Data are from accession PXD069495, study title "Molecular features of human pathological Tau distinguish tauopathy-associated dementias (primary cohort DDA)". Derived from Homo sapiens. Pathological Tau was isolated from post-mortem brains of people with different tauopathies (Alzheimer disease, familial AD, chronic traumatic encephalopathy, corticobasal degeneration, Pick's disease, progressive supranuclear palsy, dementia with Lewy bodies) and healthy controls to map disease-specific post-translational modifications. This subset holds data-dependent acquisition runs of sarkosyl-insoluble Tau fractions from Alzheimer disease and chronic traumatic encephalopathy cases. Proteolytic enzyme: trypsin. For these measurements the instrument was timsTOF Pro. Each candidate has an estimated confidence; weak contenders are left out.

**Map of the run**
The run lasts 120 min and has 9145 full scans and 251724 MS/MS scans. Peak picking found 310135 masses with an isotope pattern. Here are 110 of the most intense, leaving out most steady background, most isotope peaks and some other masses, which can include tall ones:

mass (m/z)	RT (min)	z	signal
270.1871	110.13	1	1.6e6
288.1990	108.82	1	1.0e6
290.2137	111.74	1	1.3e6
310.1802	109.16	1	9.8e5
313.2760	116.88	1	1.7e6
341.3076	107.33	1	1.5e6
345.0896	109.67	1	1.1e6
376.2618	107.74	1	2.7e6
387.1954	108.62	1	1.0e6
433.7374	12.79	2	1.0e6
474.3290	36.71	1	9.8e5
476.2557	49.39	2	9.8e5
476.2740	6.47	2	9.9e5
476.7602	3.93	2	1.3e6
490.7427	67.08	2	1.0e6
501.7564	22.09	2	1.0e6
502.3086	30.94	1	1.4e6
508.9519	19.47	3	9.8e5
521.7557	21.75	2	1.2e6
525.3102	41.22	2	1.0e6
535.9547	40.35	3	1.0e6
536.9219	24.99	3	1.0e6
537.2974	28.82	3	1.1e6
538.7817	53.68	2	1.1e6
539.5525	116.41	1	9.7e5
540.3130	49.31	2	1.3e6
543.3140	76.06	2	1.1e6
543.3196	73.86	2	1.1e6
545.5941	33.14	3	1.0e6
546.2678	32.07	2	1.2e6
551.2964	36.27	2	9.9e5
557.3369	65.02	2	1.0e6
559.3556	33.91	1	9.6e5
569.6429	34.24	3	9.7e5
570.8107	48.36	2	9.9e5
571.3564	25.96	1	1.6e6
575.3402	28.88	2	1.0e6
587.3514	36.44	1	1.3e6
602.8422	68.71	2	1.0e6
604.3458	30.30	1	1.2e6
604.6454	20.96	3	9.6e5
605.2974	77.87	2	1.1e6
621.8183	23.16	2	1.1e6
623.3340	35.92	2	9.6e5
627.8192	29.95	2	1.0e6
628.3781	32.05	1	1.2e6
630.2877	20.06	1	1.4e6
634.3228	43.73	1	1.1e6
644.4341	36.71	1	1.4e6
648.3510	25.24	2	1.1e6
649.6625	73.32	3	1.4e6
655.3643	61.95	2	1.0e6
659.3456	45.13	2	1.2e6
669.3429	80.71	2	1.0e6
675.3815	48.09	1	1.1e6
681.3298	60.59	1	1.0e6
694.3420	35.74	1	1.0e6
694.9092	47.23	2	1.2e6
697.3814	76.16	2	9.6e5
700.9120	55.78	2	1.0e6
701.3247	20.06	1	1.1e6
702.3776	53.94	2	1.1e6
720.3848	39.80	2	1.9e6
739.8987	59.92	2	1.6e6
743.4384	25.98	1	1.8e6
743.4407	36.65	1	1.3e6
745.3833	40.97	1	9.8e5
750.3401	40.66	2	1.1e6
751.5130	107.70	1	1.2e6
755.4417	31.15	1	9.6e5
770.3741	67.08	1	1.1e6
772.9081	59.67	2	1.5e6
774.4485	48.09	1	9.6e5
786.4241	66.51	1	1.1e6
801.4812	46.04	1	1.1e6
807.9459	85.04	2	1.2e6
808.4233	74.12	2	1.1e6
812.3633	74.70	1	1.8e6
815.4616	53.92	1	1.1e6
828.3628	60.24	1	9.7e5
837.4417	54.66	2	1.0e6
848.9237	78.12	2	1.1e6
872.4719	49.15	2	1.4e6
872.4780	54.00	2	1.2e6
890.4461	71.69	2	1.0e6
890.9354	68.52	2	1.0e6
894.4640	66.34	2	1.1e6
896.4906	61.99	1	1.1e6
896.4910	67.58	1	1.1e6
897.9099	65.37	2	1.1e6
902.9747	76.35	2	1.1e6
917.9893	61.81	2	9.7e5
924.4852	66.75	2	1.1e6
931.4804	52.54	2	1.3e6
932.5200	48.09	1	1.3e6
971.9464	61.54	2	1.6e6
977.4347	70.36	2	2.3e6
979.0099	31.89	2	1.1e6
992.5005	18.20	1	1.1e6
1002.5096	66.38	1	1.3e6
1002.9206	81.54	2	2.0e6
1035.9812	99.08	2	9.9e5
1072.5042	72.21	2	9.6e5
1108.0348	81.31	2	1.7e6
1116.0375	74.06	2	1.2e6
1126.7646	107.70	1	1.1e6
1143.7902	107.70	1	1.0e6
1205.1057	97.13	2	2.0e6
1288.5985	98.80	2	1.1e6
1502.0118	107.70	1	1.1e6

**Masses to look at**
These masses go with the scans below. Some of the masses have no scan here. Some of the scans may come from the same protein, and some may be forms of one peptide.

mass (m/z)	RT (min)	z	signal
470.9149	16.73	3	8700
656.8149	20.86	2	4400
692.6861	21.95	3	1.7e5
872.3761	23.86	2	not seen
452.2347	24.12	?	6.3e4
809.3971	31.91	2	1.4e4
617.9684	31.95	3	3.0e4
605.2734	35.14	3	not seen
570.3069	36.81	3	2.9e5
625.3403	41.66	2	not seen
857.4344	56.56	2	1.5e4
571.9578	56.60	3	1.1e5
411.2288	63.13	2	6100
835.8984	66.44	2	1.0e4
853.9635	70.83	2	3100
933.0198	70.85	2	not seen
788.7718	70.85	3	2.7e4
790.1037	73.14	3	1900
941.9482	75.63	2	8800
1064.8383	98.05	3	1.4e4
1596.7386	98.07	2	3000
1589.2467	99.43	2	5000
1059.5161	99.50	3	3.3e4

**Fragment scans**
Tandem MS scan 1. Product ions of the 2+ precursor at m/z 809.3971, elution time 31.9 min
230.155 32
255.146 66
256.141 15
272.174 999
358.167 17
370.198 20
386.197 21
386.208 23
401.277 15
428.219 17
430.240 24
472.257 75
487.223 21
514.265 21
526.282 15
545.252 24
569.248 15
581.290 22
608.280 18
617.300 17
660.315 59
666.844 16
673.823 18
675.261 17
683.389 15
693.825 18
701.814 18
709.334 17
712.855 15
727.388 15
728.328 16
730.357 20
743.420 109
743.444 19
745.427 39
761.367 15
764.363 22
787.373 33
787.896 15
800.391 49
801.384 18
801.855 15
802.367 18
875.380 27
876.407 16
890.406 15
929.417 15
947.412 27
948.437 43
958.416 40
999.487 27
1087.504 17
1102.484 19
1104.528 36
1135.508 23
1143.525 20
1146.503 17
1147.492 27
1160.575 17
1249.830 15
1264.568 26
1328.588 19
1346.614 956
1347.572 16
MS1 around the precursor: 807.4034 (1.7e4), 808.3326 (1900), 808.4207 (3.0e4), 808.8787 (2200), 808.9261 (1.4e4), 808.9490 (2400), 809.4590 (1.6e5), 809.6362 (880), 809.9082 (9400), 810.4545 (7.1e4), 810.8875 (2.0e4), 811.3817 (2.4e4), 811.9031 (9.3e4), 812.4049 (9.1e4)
Peak assignments:
272.174 → y2
743.420 → y6
1160.575 → y11
709.334 → y14++
545.252 → b6
875.380 → b10
1346.614 → b14
673.823 → b14++
255.146 → y2-NH3
526.282 → y4-NH3
999.487 → y9-NH3
1143.525 → y11-NH3
958.416 → b11-H2O
1328.588 → b14-H2O
800.391 → parent-H2O++
472.257 → internal DTVR
Peptide: TVAGESGSADTVRDPR
Probability correct: 55%
Protein: Catalase (CAT, P04040), if the peptide is right

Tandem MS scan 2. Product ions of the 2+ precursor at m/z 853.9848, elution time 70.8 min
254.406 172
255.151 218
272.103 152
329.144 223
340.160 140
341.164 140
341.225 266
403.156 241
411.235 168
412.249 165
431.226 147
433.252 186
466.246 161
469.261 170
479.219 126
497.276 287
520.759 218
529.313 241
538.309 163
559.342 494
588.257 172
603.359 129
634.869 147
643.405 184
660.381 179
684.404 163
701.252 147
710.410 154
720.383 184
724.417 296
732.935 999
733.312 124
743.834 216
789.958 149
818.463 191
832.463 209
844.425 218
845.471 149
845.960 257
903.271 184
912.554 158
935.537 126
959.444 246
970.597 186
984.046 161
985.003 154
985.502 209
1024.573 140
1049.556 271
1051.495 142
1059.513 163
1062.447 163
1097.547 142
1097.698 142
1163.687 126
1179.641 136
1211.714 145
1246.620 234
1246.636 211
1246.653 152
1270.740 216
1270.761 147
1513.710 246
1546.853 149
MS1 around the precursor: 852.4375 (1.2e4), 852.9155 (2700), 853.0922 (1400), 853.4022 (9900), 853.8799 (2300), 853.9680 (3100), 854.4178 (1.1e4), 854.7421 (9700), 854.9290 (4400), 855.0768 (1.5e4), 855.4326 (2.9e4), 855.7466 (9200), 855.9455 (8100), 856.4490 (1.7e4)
Peak assignments:
529.313 → y5
1211.714 → y11
634.869 → y12++
684.404 → y13++
732.935 → y14++
789.958 → y15++
818.463 → y16++
340.160 → b4
411.235 → y4-NH3
724.417 → y14-NH3++
479.219 → b6-NH3
845.471 → parent-NH3++
497.276 → internal PVGDK
Peptide: AGNPVGDKLNVITVGPR
Probability correct: 85%
Protein: Catalase (CAT, P04040)

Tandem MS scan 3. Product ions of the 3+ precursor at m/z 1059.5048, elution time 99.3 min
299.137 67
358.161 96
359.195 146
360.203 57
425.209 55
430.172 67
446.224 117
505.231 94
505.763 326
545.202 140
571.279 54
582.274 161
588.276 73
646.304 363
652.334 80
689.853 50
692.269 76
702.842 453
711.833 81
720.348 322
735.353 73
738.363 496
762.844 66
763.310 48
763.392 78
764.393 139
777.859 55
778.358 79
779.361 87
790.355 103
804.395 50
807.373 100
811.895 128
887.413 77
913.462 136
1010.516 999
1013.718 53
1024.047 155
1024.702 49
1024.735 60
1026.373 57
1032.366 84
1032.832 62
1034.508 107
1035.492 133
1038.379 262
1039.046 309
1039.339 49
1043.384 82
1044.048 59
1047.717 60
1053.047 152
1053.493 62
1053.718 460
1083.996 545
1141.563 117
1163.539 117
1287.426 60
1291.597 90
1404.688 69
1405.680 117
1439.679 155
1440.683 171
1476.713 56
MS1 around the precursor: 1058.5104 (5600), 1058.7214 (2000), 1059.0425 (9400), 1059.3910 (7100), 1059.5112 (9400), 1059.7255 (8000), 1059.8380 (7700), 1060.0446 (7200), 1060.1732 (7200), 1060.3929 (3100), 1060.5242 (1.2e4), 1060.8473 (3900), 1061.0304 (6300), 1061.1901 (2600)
Peak assignments:
359.195 → y3
446.224 → y4
646.304 → y6
913.462 → y9
1010.516 → y10
505.763 → y10++
1141.563 → y11
571.279 → y11++
1439.679 → y14
720.348 → y14++
777.859 → y15++
425.209 → b4
588.276 → b5
735.353 → b6
1034.508 → b9
1163.539 → b10
1291.597 → b11
1404.688 → b12
711.833 → y14-NH3++
1053.493 → parent-H2O+++
299.137 → internal PSN
358.161 → internal EVE
430.172 → internal PSNM
778.358 → y15++ M+1
1405.680 → b12 M+1
1440.683 → y14 M+1
Peptide: NPVNYFAEVEQIAFDPSNMPPGIEASPDK
Probability correct: 99%
Protein: Catalase (CAT, P04040)

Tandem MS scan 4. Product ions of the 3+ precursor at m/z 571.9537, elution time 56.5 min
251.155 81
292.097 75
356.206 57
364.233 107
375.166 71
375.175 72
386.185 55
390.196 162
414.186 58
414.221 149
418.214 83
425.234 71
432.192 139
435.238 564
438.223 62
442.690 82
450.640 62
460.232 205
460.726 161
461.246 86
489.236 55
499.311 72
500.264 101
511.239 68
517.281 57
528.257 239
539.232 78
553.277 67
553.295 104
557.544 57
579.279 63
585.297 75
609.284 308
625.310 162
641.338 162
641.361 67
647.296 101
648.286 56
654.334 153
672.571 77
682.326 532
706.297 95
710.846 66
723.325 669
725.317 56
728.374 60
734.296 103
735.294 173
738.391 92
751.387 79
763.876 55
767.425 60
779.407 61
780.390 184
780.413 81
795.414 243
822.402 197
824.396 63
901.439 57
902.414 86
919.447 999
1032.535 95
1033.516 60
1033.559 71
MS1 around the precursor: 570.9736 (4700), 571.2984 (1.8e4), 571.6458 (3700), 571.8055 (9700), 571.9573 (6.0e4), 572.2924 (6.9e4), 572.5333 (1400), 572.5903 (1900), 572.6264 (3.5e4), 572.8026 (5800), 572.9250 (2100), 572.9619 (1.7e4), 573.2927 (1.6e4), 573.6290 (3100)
Peak assignments:
435.238 → y3
609.284 → y4
723.325 → y5
822.402 → y6
919.447 → y7
460.232 → y7++
1032.535 → y8
585.297 → y9++
780.390 → y12++
432.192 → b4
682.326 → b6
795.414 → b7
553.295 → b10++
418.214 → y3-NH3
706.297 → y5-NH3
902.414 → y7-NH3
438.223 → b8-NH3++
654.334 → a6
767.425 → a7
364.233 → internal LHI
375.166 → internal PNY
528.257 → internal NYLH
625.310 → internal PNYLH
738.391 → internal PNYLHI
Peptide: GPNYLHIPVNC(pam)PYR
Probability correct: 99%
Protein: Catalase (CAT, P04040)

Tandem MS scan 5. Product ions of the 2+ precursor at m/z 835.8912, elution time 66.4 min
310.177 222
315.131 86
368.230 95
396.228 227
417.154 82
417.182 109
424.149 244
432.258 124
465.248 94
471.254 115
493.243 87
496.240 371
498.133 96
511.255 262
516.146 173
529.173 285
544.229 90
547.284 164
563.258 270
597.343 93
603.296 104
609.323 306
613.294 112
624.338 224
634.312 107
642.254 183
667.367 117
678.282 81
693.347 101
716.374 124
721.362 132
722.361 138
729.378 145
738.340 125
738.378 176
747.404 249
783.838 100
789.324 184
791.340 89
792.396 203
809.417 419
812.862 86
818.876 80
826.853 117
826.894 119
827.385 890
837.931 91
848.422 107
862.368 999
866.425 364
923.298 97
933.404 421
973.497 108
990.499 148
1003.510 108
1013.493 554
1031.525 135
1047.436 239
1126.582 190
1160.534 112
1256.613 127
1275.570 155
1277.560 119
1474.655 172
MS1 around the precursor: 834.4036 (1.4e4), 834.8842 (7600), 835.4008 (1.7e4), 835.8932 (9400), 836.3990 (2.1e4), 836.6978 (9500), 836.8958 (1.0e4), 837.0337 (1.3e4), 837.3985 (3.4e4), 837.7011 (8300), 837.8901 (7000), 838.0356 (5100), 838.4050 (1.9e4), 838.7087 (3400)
Peak assignments:
563.258 → y4
678.282 → y5
862.368 → y7
933.404 → y8
1047.436 → y9
1160.534 → y10
1275.570 → y11
1474.655 → y13
396.228 → b4
511.255 → b5
624.338 → b6
738.378 → b7
809.417 → b8
493.243 → b5-H2O
721.362 → b7-NH3
792.396 → b8-NH3
1277.560 → b12-NH3
368.230 → a4
826.894 → parent-H2O++
827.385 → parent-NH3++
315.131 → internal AQD
Peptide: PVAQDLNAPSDWDSR
Probability correct: 99%
Protein: Osteopontin (SPP1, P10451)

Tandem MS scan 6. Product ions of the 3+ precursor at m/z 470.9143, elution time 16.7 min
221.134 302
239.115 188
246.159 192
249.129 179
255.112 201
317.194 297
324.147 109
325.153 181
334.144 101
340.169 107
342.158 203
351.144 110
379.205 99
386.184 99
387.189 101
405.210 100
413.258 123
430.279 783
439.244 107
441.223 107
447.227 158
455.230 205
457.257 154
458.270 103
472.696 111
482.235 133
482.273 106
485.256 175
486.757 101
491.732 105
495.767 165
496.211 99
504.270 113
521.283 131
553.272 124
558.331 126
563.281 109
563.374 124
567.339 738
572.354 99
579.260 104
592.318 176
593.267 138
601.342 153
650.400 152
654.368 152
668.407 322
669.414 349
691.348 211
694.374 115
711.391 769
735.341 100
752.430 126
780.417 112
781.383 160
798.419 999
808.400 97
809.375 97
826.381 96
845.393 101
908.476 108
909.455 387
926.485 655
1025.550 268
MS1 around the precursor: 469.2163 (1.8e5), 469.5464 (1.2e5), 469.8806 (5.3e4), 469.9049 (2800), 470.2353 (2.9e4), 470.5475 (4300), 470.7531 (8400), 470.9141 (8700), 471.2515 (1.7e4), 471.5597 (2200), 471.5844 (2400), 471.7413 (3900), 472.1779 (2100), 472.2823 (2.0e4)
Peak assignments:
246.159 → y2
317.194 → y3
430.279 → y4
567.339 → y5
654.368 → y6
711.391 → y7
798.419 → y8
926.485 → y9
1025.550 → y10
239.115 → b2
386.184 → b3
485.256 → b4
413.258 → y4-NH3
694.374 → y7-NH3
780.417 → y8-H2O
908.476 → y9-H2O
909.455 → y9-NH3
455.230 → y9-NH3++
504.270 → y10-H2O++
342.158 → b6-NH3++
826.381 → b8-H2O
457.257 → a4
Peptide: HTFVQSGSHLAAR
Probability correct: 99%
Protein: Catalase (CAT, P04040)

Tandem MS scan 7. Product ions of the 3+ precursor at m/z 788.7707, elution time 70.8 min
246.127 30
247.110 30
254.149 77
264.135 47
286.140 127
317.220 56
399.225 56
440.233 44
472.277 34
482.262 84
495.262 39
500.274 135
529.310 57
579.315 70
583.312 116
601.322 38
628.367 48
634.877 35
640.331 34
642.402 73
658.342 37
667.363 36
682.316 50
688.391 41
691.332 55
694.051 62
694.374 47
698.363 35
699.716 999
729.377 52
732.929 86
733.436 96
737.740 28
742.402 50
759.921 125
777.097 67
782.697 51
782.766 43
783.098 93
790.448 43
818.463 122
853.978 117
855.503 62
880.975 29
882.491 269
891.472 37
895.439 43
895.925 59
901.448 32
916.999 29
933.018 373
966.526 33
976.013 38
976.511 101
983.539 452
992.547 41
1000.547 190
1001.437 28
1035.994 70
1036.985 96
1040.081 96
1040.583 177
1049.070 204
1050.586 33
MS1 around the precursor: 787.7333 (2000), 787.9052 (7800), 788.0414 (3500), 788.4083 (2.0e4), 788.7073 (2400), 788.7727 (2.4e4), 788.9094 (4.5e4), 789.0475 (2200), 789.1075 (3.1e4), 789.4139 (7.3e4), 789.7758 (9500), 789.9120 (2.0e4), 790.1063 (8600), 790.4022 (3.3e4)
Compared with scan 2, the neutral mass is about 657.34 Da heavier. The two peak together, so the shorter may have broken off the longer in the ion source. The peaks in common include that scan's y5, y12++, y14++ and y16++.
Peak assignments:
529.310 → y5
642.402 → y6
855.503 → y8
634.877 → y12++
732.929 → y14++
818.463 → y16++
853.978 → y17++
882.491 → y18++
933.018 → y19++
983.539 → y20++
1040.081 → y21++
286.140 → b3
399.225 → b4
500.274 → b5
601.322 → b6
658.342 → b7
729.377 → b8
482.262 → b5-H2O
583.312 → b6-H2O
640.331 → b7-H2O
472.277 → a5
782.766 → parent-H2O+++
783.098 → parent-NH3+++
254.149 → internal PVG
733.436 → y14++ M+1
1040.583 → y21++ M+1
Peptide: ADVLTTGAGNPVGDKLNVITVGPR
Probability correct: 90%
Protein: Catalase (CAT, P04040)

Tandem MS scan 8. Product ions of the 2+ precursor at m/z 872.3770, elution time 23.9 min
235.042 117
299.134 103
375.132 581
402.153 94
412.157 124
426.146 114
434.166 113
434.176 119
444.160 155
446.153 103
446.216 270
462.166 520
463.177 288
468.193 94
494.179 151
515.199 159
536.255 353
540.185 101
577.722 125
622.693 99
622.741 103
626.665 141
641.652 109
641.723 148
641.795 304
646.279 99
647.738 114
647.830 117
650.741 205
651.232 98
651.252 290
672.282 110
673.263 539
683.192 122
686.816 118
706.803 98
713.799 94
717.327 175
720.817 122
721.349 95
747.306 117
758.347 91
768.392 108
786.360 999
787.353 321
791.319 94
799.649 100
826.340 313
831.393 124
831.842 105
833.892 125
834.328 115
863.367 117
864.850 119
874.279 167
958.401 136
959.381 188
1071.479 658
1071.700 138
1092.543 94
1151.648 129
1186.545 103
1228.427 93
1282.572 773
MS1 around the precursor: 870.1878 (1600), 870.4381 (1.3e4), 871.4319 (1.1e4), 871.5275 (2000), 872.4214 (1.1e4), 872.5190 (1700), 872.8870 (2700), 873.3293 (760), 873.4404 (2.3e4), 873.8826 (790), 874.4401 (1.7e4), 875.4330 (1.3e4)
Peak assignments:
446.216 → y3
786.360 → y6
1071.479 → y9
536.255 → y9++
1282.572 → y11
641.795 → y11++
720.817 → y13++
375.132 → b3
462.166 → b4
673.263 → b6
958.401 → b9
672.282 → y5-NH3
444.160 → b4-H2O
863.367 → parent-H2O++
299.134 → internal SPN
Peptide: C(pam)EASPNPTSPQDC(pam)PR
Probability correct: 90%
Protein: Plexin-D1 (PLXND1, Q9Y4D7)

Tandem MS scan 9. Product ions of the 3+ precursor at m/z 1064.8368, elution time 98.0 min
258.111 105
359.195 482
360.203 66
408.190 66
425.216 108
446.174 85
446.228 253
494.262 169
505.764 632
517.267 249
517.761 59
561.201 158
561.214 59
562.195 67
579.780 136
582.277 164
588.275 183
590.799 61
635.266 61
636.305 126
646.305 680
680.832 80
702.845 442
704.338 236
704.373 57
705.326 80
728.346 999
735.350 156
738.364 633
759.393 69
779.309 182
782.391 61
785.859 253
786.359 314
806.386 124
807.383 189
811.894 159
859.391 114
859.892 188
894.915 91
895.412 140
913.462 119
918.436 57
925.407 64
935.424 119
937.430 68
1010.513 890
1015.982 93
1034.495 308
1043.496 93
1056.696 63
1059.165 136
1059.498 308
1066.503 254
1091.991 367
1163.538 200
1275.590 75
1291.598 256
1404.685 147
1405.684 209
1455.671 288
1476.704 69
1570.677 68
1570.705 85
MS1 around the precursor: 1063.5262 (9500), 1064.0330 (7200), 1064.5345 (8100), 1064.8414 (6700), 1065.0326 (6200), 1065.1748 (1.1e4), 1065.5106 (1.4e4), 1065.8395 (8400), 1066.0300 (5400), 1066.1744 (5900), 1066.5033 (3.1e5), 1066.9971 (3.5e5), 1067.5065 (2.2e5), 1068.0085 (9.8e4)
Relative to scan 3, the neutral mass is about 16.00 Da heavier. The peaks in common include that scan's b11, b12, y3, y4, y6, y9, y10 and y10++. Shifted by that mass, divided by the ion's charge: that scan's y14 to 1455.671, y14++ to 728.346, y15++ to 785.859.
Peak assignments:
359.195 → y3
446.228 → y4
517.267 → y5
646.305 → y6
759.393 → y7
913.462 → y9
1010.513 → y10
505.764 → y10++
636.305 → y12++
1455.671 → y14
728.346 → y14++
1570.705 → y15
785.859 → y15++
859.391 → y16++
894.915 → y17++
425.216 → b4
588.275 → b5
735.350 → b6
806.386 → b7
935.424 → b8
1034.495 → b9
1163.538 → b10
1291.598 → b11
1404.685 → b12
408.190 → b4-NH3
1043.496 → parent-CH4SO+++
1059.165 → parent-NH3+++
258.111 → internal EQ
446.174 → internal PSNM(ox)
494.262 → internal PPGIE
786.359 → y15++ M+1
859.892 → y16++ M+1
895.412 → y17++ M+1
1059.498 → parent-NH3+++ M+1
1405.684 → b12 M+1
Peptide: NPVNYFAEVEQIAFDPSNM(ox)PPGIEASPDK
Probability correct: 99%
Protein: Catalase (CAT, P04040)

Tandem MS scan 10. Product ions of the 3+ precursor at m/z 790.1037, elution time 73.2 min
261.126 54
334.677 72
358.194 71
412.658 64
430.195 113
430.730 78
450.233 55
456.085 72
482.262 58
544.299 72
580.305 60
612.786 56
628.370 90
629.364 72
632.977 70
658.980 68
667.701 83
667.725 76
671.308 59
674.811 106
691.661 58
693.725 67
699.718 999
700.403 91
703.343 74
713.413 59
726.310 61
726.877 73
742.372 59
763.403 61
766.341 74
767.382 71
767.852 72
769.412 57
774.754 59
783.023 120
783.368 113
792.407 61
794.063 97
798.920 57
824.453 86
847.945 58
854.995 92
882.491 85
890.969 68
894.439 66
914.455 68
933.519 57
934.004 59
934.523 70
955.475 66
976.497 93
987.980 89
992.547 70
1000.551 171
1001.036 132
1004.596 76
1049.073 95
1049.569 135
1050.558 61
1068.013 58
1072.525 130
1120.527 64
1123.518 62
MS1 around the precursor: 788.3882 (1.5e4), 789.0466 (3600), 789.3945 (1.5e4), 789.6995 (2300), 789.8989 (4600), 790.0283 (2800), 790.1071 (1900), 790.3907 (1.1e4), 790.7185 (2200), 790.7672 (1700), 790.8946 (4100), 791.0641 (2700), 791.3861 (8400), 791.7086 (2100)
Peak assignments: no assignments
Peptide: no peptide assigned

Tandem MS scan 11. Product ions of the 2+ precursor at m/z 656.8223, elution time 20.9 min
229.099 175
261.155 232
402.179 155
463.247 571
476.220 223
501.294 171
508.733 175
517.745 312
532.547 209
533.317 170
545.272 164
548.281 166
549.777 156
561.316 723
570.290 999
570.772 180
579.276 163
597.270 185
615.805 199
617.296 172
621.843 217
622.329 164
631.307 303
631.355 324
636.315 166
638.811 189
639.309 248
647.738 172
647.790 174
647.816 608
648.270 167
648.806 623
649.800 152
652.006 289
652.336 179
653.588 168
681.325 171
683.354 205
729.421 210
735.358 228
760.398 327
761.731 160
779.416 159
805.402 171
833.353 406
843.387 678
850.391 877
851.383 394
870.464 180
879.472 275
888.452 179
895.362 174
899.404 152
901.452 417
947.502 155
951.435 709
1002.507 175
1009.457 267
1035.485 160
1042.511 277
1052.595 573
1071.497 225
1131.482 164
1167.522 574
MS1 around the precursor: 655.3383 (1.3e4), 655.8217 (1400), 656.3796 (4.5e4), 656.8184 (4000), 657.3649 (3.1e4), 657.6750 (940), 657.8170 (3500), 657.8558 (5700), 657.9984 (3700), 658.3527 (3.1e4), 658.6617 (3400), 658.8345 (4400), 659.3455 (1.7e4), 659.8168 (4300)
Peak assignments:
261.155 → y2
463.247 → y4
899.404 → y7
561.316 → b5
735.358 → b6
850.391 → b7
951.435 → b8
476.220 → b8++
833.353 → b7-NH3
517.745 → b9-H2O++
533.317 → a5
647.816 → parent-H2O++
Peptide: RSLGFC(pam)DTTNK
Probability correct: 99%
Protein: Complement C1q subcomponent subunit A (C1QA, P02745)

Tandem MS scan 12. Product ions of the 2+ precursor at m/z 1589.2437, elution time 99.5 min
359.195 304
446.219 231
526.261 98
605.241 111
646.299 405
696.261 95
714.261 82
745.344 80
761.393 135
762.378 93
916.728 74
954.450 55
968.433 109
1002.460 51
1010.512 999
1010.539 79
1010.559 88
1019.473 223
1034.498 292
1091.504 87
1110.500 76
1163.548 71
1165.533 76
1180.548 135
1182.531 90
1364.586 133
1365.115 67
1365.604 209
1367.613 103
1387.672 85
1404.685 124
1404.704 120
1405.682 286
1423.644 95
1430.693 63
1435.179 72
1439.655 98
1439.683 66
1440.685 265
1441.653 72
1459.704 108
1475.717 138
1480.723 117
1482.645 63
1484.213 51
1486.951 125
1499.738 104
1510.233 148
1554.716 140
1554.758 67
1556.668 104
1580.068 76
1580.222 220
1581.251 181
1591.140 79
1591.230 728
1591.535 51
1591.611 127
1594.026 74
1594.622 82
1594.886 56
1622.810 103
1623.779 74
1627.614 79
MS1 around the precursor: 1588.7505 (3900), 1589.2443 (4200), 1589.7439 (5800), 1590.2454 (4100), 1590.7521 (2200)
Peak assignments:
359.195 → y3
446.219 → y4
646.299 → y6
1010.512 → y10
1439.683 → y14
1554.716 → y15
1034.498 → b9
1163.548 → b10
1404.685 → b12
1475.717 → b13
1622.810 → b14
1367.613 → y25-H2O++
1387.672 → b12-NH3
1580.222 → parent-NH3++
1405.682 → b12 M+1
1440.685 → y14 M+1
Peptide: NPVNYFAEVEQIAFDPSNMPPGIEASPDK selected as M+1
Probability correct: 60%
Also possible: NPVNYFAEVEQIAFDPSN(deam)MPPGIEASPDK (25%)
Protein: Catalase (CAT, P04040)

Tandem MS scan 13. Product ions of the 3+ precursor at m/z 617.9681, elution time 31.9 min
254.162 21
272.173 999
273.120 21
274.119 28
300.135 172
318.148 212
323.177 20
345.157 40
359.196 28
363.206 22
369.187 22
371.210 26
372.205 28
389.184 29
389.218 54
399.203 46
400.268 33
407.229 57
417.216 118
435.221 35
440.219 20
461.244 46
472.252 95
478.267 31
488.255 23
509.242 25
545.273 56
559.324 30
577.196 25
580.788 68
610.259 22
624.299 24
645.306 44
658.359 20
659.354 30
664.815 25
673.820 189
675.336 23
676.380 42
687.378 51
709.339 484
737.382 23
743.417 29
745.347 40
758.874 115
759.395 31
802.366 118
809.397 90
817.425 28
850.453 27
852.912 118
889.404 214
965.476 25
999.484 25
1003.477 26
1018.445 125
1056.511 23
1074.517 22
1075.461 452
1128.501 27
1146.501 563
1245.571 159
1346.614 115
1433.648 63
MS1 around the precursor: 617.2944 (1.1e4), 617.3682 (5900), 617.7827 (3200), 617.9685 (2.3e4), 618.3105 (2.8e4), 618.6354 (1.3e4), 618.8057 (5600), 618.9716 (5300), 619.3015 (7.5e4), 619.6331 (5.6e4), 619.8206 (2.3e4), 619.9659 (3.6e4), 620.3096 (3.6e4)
Peak assignments:
272.173 → y2
743.417 → y6
580.788 → y11++
645.306 → y12++
673.820 → y13++
709.339 → y14++
758.874 → y15++
809.397 → y16++
852.912 → y17++
435.221 → b4
254.162 → y2-H2O
369.187 → y3-H2O
363.206 → y6-H2O++
999.484 → y9-NH3
1056.511 → y10-NH3
664.815 → y13-H2O++
318.148 → b3-H2O
417.216 → b4-H2O
488.255 → b5-H2O
545.273 → b6-H2O
407.229 → a4
359.196 → internal STVA
472.252 → internal DTVR
Peptide: FSTVAGESGSADTVRDPR
Probability correct: 99%
Protein: Catalase (CAT, P04040)

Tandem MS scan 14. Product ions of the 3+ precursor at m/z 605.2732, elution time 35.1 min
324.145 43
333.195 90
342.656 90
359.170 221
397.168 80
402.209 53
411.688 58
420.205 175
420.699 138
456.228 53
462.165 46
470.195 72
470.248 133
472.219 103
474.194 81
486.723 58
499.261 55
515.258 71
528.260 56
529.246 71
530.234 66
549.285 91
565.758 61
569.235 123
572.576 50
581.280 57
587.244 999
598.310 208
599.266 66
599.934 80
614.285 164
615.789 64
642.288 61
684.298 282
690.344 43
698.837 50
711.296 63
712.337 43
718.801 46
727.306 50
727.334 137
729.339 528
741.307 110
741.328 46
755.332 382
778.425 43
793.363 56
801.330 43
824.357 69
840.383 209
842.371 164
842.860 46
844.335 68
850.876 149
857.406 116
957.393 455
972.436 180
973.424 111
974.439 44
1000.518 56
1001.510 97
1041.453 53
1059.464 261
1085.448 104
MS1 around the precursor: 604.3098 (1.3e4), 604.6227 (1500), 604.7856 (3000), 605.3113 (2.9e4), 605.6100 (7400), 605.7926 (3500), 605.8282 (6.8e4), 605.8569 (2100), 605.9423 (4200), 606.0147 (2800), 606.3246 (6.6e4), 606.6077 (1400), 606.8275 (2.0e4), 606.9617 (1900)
Peak assignments:
333.195 → y2
470.248 → y3
598.310 → y4
729.339 → y5
857.406 → y6
972.436 → y7
486.723 → y7++
1059.464 → y8
530.234 → y8++
565.758 → y9++
614.285 → y10++
793.363 → y13++
529.246 → y13+++
850.876 → y14++
472.219 → b4
587.244 → b5
684.298 → b6
342.656 → b6++
755.332 → b7
842.371 → b8
957.393 → b9
1085.448 → b10
741.307 → b13++
581.280 → y4-NH3
712.337 → y5-NH3
840.383 → y6-NH3
420.699 → y6-NH3++
1041.453 → y8-H2O
741.328 → y12-NH3++
569.235 → b5-H2O
824.357 → b8-H2O
470.195 → b9-H2O++
727.334 → a7
599.266 → parent-H2O+++
324.145 → internal HW
359.170 → internal DSR
397.168 → internal MQH
462.165 → internal SDQM
474.194 → internal DSRD
Peptide: (ac)-ADSRDPASDQMQHWK
Probability correct: 99%
Protein: Catalase (CAT, P04040)

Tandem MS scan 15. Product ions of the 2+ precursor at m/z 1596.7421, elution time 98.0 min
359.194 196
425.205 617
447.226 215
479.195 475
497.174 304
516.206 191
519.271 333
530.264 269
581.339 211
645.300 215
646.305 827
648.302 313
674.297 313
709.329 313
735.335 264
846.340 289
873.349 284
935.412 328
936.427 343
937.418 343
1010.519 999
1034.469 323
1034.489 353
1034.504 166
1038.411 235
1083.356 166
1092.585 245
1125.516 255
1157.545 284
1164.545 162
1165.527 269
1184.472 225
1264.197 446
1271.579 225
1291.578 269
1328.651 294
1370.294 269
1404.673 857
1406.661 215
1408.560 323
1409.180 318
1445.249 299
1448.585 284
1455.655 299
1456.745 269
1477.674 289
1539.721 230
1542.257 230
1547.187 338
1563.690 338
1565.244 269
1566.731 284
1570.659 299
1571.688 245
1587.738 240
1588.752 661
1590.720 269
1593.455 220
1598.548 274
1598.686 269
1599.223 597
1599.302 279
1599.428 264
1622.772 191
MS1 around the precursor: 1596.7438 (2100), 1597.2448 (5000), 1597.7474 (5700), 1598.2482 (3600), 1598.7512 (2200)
The same neutral mass as scan 9, in a different charge state and at about the same time. Shared peaks include scan 9's b8, b9, b11, b12, y3, y6, y10 and y14.
Peak assignments:
359.194 → y3
646.305 → y6
1010.519 → y10
1157.545 → y11
1271.579 → y12
1455.655 → y14
1539.721 → y28++
735.335 → b6
935.412 → b8
1034.489 → b9
1291.578 → b11
1404.673 → b12
1622.772 → b14
1587.738 → parent-H2O++
Peptide: NPVNYFAEVEQIAFDPSNM(ox)PPGIEASPDK
Probability correct: 90%
Protein: Catalase (CAT, P04040)

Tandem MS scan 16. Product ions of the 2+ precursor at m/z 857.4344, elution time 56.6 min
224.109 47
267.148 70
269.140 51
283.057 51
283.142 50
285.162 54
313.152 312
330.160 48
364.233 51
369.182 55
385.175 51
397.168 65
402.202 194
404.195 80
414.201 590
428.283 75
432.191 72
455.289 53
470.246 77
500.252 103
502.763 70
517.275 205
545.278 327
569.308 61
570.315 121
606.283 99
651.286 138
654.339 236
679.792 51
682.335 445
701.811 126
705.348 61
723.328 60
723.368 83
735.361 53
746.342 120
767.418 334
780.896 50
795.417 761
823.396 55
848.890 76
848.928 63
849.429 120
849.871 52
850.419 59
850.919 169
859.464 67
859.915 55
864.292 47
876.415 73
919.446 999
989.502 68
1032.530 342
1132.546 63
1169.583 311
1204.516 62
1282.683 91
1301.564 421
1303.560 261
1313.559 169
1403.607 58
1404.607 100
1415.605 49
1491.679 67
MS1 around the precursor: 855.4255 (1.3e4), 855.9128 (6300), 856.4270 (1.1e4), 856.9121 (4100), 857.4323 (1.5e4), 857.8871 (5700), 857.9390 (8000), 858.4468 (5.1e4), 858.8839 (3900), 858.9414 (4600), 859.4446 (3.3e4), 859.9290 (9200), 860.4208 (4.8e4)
Same neutral mass as scan 4, in a different charge state and at about the same time. Shared peaks include that scan's b4, b6, b7, y5, y7 and y8.
Peak assignments:
723.328 → y5
919.446 → y7
1032.530 → y8
1169.583 → y9
1282.683 → y10
723.368 → y11++
432.191 → b4
545.278 → b5
682.335 → b6
795.417 → b7
404.195 → a4
517.275 → a5
654.339 → a6
767.418 → a7
848.928 → parent-NH3++
364.233 → internal LHI
849.429 → parent-NH3++ M+1
Peptide: GPNYLHIPVNC(pam)PYR
Probability correct: 90%
Protein: Catalase (CAT, P04040)

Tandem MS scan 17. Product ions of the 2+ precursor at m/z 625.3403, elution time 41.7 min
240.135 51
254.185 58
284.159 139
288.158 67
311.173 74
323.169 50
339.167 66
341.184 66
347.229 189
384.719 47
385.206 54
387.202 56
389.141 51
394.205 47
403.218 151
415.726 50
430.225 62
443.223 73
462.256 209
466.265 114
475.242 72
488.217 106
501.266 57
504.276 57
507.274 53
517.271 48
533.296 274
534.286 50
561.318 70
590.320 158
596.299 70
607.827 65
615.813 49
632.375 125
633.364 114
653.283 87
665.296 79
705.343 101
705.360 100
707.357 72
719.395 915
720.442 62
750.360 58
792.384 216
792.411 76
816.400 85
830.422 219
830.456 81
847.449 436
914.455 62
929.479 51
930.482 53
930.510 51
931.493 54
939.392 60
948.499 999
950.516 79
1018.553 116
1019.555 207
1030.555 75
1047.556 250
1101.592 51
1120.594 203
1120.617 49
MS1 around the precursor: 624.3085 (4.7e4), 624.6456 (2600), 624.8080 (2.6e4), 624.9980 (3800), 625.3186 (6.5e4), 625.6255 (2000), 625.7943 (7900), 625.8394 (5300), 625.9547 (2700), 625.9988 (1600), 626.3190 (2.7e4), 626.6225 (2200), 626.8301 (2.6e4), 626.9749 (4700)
Peak assignments:
347.229 → y3
462.256 → y4
533.296 → y5
719.395 → y7
847.449 → y8
948.499 → y9
1047.556 → y10
403.218 → b4
830.422 → y8-NH3
930.482 → y9-H2O
1030.555 → y10-NH3
284.159 → b3-H2O
385.206 → b4-H2O
931.493 → y9-H2O M+1
Peptide: TTVTQSVADSLK
Probability correct: 99%
Protein: UMP-CMP kinase 2, mitochondrial (CMPK2, Q5EBM0)

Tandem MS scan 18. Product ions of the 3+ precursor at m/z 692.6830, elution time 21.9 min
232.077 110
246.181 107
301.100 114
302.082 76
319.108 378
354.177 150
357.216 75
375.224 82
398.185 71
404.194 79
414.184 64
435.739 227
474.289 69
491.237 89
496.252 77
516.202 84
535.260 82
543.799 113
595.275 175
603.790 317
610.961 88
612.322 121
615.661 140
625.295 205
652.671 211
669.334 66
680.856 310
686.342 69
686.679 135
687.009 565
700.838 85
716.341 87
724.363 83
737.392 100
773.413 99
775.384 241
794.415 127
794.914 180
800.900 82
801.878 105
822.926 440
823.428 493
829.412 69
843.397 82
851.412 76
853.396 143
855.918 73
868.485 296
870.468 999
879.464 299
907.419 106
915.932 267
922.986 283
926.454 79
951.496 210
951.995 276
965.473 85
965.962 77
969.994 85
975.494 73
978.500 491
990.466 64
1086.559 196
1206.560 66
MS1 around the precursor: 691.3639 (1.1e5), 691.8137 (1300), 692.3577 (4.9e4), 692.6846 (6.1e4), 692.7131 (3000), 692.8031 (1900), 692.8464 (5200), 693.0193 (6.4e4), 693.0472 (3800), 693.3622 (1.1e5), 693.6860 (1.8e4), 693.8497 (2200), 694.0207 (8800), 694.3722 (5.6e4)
Peak assignments: no assignments
Peptide: unassigned

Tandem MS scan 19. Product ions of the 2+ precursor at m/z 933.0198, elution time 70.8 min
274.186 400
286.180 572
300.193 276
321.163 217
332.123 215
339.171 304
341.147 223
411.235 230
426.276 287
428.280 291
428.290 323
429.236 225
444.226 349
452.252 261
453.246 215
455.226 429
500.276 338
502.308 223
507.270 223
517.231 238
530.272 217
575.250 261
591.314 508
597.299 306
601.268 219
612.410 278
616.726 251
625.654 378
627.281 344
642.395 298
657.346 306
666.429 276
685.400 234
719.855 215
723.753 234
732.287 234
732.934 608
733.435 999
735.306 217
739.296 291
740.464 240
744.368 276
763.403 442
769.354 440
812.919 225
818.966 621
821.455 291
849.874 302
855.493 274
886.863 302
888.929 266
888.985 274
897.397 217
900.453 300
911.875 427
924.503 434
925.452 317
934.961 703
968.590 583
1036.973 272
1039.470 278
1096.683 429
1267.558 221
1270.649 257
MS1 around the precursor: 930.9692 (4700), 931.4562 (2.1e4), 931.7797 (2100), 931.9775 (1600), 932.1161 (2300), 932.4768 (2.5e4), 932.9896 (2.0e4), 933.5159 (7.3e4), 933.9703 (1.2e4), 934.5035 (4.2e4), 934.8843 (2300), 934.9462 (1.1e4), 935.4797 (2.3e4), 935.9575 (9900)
Against scan 7, this peptide measures about 499.27 Da lighter. Recurring here: that scan's y6, y8 and y14++.
Peak assignments:
642.395 → y6
855.493 → y8
968.590 → y9
1096.683 → y10
732.934 → y14++
597.299 → b7
769.354 → b9
411.235 → y4-NH3
924.503 → parent-NH3++
733.435 → y14++ M+1
Peptide: TGAGNPVGDKLNVITVGPR
Probability correct: 90%
Protein: Catalase (CAT, P04040)

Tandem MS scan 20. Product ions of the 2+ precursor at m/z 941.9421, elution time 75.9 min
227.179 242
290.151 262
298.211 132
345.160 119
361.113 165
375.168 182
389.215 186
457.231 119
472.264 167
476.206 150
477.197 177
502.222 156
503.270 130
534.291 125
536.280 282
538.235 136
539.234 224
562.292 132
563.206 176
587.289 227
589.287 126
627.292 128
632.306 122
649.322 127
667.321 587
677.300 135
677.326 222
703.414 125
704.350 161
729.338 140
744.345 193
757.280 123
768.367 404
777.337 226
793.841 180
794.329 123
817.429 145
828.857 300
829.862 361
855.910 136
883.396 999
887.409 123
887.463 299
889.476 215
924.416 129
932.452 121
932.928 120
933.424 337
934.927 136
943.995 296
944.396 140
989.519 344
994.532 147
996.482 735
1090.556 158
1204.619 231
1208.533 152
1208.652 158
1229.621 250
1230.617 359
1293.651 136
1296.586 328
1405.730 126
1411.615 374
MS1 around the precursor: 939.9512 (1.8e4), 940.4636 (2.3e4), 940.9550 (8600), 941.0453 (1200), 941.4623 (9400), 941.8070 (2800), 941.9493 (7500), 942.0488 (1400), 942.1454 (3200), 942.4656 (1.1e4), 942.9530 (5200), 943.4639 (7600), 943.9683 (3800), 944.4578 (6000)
Peak assignments:
290.151 → y2
389.215 → y3
536.280 → y4
667.321 → y5
768.367 → y6
883.396 → y7
996.482 → y8
1296.586 → y11
1411.615 → y12
828.857 → y14++
227.179 → b2
298.211 → b3
472.264 → b4
587.289 → b5
887.409 → b8
649.322 → y5-H2O
932.928 → parent-H2O++
933.424 → parent-NH3++
Peptide: LLAC(pam)DGNEIDTMFVDR
Probability correct: 99%
Protein: Phosphatidylserine lipase ABHD16A (ABHD16A, O95870)

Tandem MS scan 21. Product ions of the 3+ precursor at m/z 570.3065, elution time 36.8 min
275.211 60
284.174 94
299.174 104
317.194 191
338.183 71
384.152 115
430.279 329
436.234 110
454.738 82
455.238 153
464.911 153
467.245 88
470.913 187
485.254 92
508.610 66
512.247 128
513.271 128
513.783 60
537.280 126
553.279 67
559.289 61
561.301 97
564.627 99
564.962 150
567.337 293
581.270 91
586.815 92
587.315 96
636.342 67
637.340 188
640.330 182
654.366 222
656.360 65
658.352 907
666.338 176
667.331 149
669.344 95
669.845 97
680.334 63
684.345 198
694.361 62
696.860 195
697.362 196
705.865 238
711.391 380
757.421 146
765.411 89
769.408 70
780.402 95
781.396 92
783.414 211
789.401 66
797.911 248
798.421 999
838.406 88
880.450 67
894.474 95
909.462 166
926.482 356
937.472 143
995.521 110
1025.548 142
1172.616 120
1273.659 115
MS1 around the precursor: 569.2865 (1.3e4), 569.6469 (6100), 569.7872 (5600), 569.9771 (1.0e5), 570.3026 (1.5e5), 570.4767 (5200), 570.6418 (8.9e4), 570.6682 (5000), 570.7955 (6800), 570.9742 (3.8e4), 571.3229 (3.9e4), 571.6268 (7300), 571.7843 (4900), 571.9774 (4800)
Relative to scan 6, the neutral mass is about 298.18 Da heavier. The peaks in common include scan 6's y3, y4, y5, y6, y7, y8, y9 and y10. Moved by the same mass: that scan's b2 to 537.280 (b5 here), b3 to 684.345 (b6 here).
Peak assignments:
317.194 → y3
430.279 → y4
567.337 → y5
284.174 → y5++
654.366 → y6
711.391 → y7
798.421 → y8
926.482 → y9
1025.548 → y10
513.271 → y10++
1172.616 → y11
586.815 → y11++
1273.659 → y12
637.340 → y12++
705.865 → y13++
470.913 → y13+++
508.610 → y14+++
299.174 → b3
436.234 → b4
537.280 → b5
684.345 → b6
783.414 → b7
696.860 → b13++
694.361 → y7-NH3
780.402 → y8-H2O
781.396 → y8-NH3
909.462 → y9-NH3
454.738 → y9-H2O++
455.238 → y9-NH3++
697.362 → y13-NH3++
789.401 → y15-NH3++
666.338 → b6-H2O
667.331 → b6-NH3
765.411 → b7-H2O
564.627 → parent-NH3+++
338.183 → internal SHL
485.254 → internal HTFV
564.962 → parent-NH3+++ M+1
587.315 → y11++ M+1
Peptide: NAIHTFVQSGSHLAAR
Probability correct: 99%
Protein: Catalase (CAT, P04040)

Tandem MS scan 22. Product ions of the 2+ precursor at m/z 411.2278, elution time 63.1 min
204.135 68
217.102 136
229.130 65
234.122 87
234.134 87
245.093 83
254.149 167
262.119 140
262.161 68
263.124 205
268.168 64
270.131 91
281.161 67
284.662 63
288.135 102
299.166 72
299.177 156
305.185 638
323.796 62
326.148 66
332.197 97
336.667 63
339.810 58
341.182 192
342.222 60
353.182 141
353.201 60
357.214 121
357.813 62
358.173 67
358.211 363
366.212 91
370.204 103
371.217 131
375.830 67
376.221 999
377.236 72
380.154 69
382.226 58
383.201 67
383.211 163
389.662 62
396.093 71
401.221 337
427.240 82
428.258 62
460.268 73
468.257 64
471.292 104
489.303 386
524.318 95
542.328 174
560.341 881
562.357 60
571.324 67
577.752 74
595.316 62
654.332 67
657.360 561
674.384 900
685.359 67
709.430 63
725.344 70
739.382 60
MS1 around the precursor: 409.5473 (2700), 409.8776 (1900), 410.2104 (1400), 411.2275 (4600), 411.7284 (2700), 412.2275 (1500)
Peak assignments:
204.135 → y2
305.185 → y3
376.221 → y4
489.303 → y5
560.341 → y6
674.384 → y7
262.119 → b2
358.211 → y4-H2O
471.292 → y5-H2O
542.328 → y6-H2O
657.360 → y7-NH3
245.093 → b2-NH3
234.122 → a2
357.214 → internal AIAT
Peptide: FNAIATGK
Probability correct: 99%
Protein: Catalase (CAT, P04040)

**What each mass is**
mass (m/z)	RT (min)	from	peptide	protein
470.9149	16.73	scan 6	HTFVQSGSHLAAR	CAT
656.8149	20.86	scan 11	RSLGFC(pam)DTTNK	C1QA
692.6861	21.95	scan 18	unknown	-
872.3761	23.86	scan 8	C(pam)EASPNPTSPQDC(pam)PR	PLXND1
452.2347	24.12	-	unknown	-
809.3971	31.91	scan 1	TVAGESGSADTVRDPR (uncertain)	CAT, if the peptide is right
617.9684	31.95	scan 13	FSTVAGESGSADTVRDPR	CAT
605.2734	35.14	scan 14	(ac)-ADSRDPASDQMQHWK	CAT
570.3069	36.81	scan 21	NAIHTFVQSGSHLAAR	CAT
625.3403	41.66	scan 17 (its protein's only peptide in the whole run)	TTVTQSVADSLK	CMPK2 (rests on one peptide)
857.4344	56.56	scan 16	GPNYLHIPVNC(pam)PYR	CAT
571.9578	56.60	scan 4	GPNYLHIPVNC(pam)PYR	CAT
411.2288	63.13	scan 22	FNAIATGK	CAT
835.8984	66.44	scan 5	PVAQDLNAPSDWDSR	SPP1
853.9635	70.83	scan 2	AGNPVGDKLNVITVGPR	CAT
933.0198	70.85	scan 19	TGAGNPVGDKLNVITVGPR	CAT
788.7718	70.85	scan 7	ADVLTTGAGNPVGDKLNVITVGPR	CAT
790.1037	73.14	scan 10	unknown	-
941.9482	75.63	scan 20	LLAC(pam)DGNEIDTMFVDR	ABHD16A
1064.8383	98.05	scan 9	NPVNYFAEVEQIAFDPSNM(ox)PPGIEASPDK	CAT
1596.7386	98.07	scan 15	NPVNYFAEVEQIAFDPSNM(ox)PPGIEASPDK	CAT
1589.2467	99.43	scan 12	NPVNYFAEVEQIAFDPSNMPPGIEASPDK selected as M+1 (modification uncertain)	CAT
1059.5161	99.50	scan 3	NPVNYFAEVEQIAFDPSNMPPGIEASPDK	CAT

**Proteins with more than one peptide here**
- Scans 2, 3, 4, 6, 7, 9, 12, 13, 14, 15, 16, 19, 21 and 22: 10 peptides of Catalase (CAT, P04040). These scans cover residues 2-16, 24-47, 113-130, 266-273, 321-349, 367-380 and 507-522 of its 527 residues. Scan 1 may belong here too.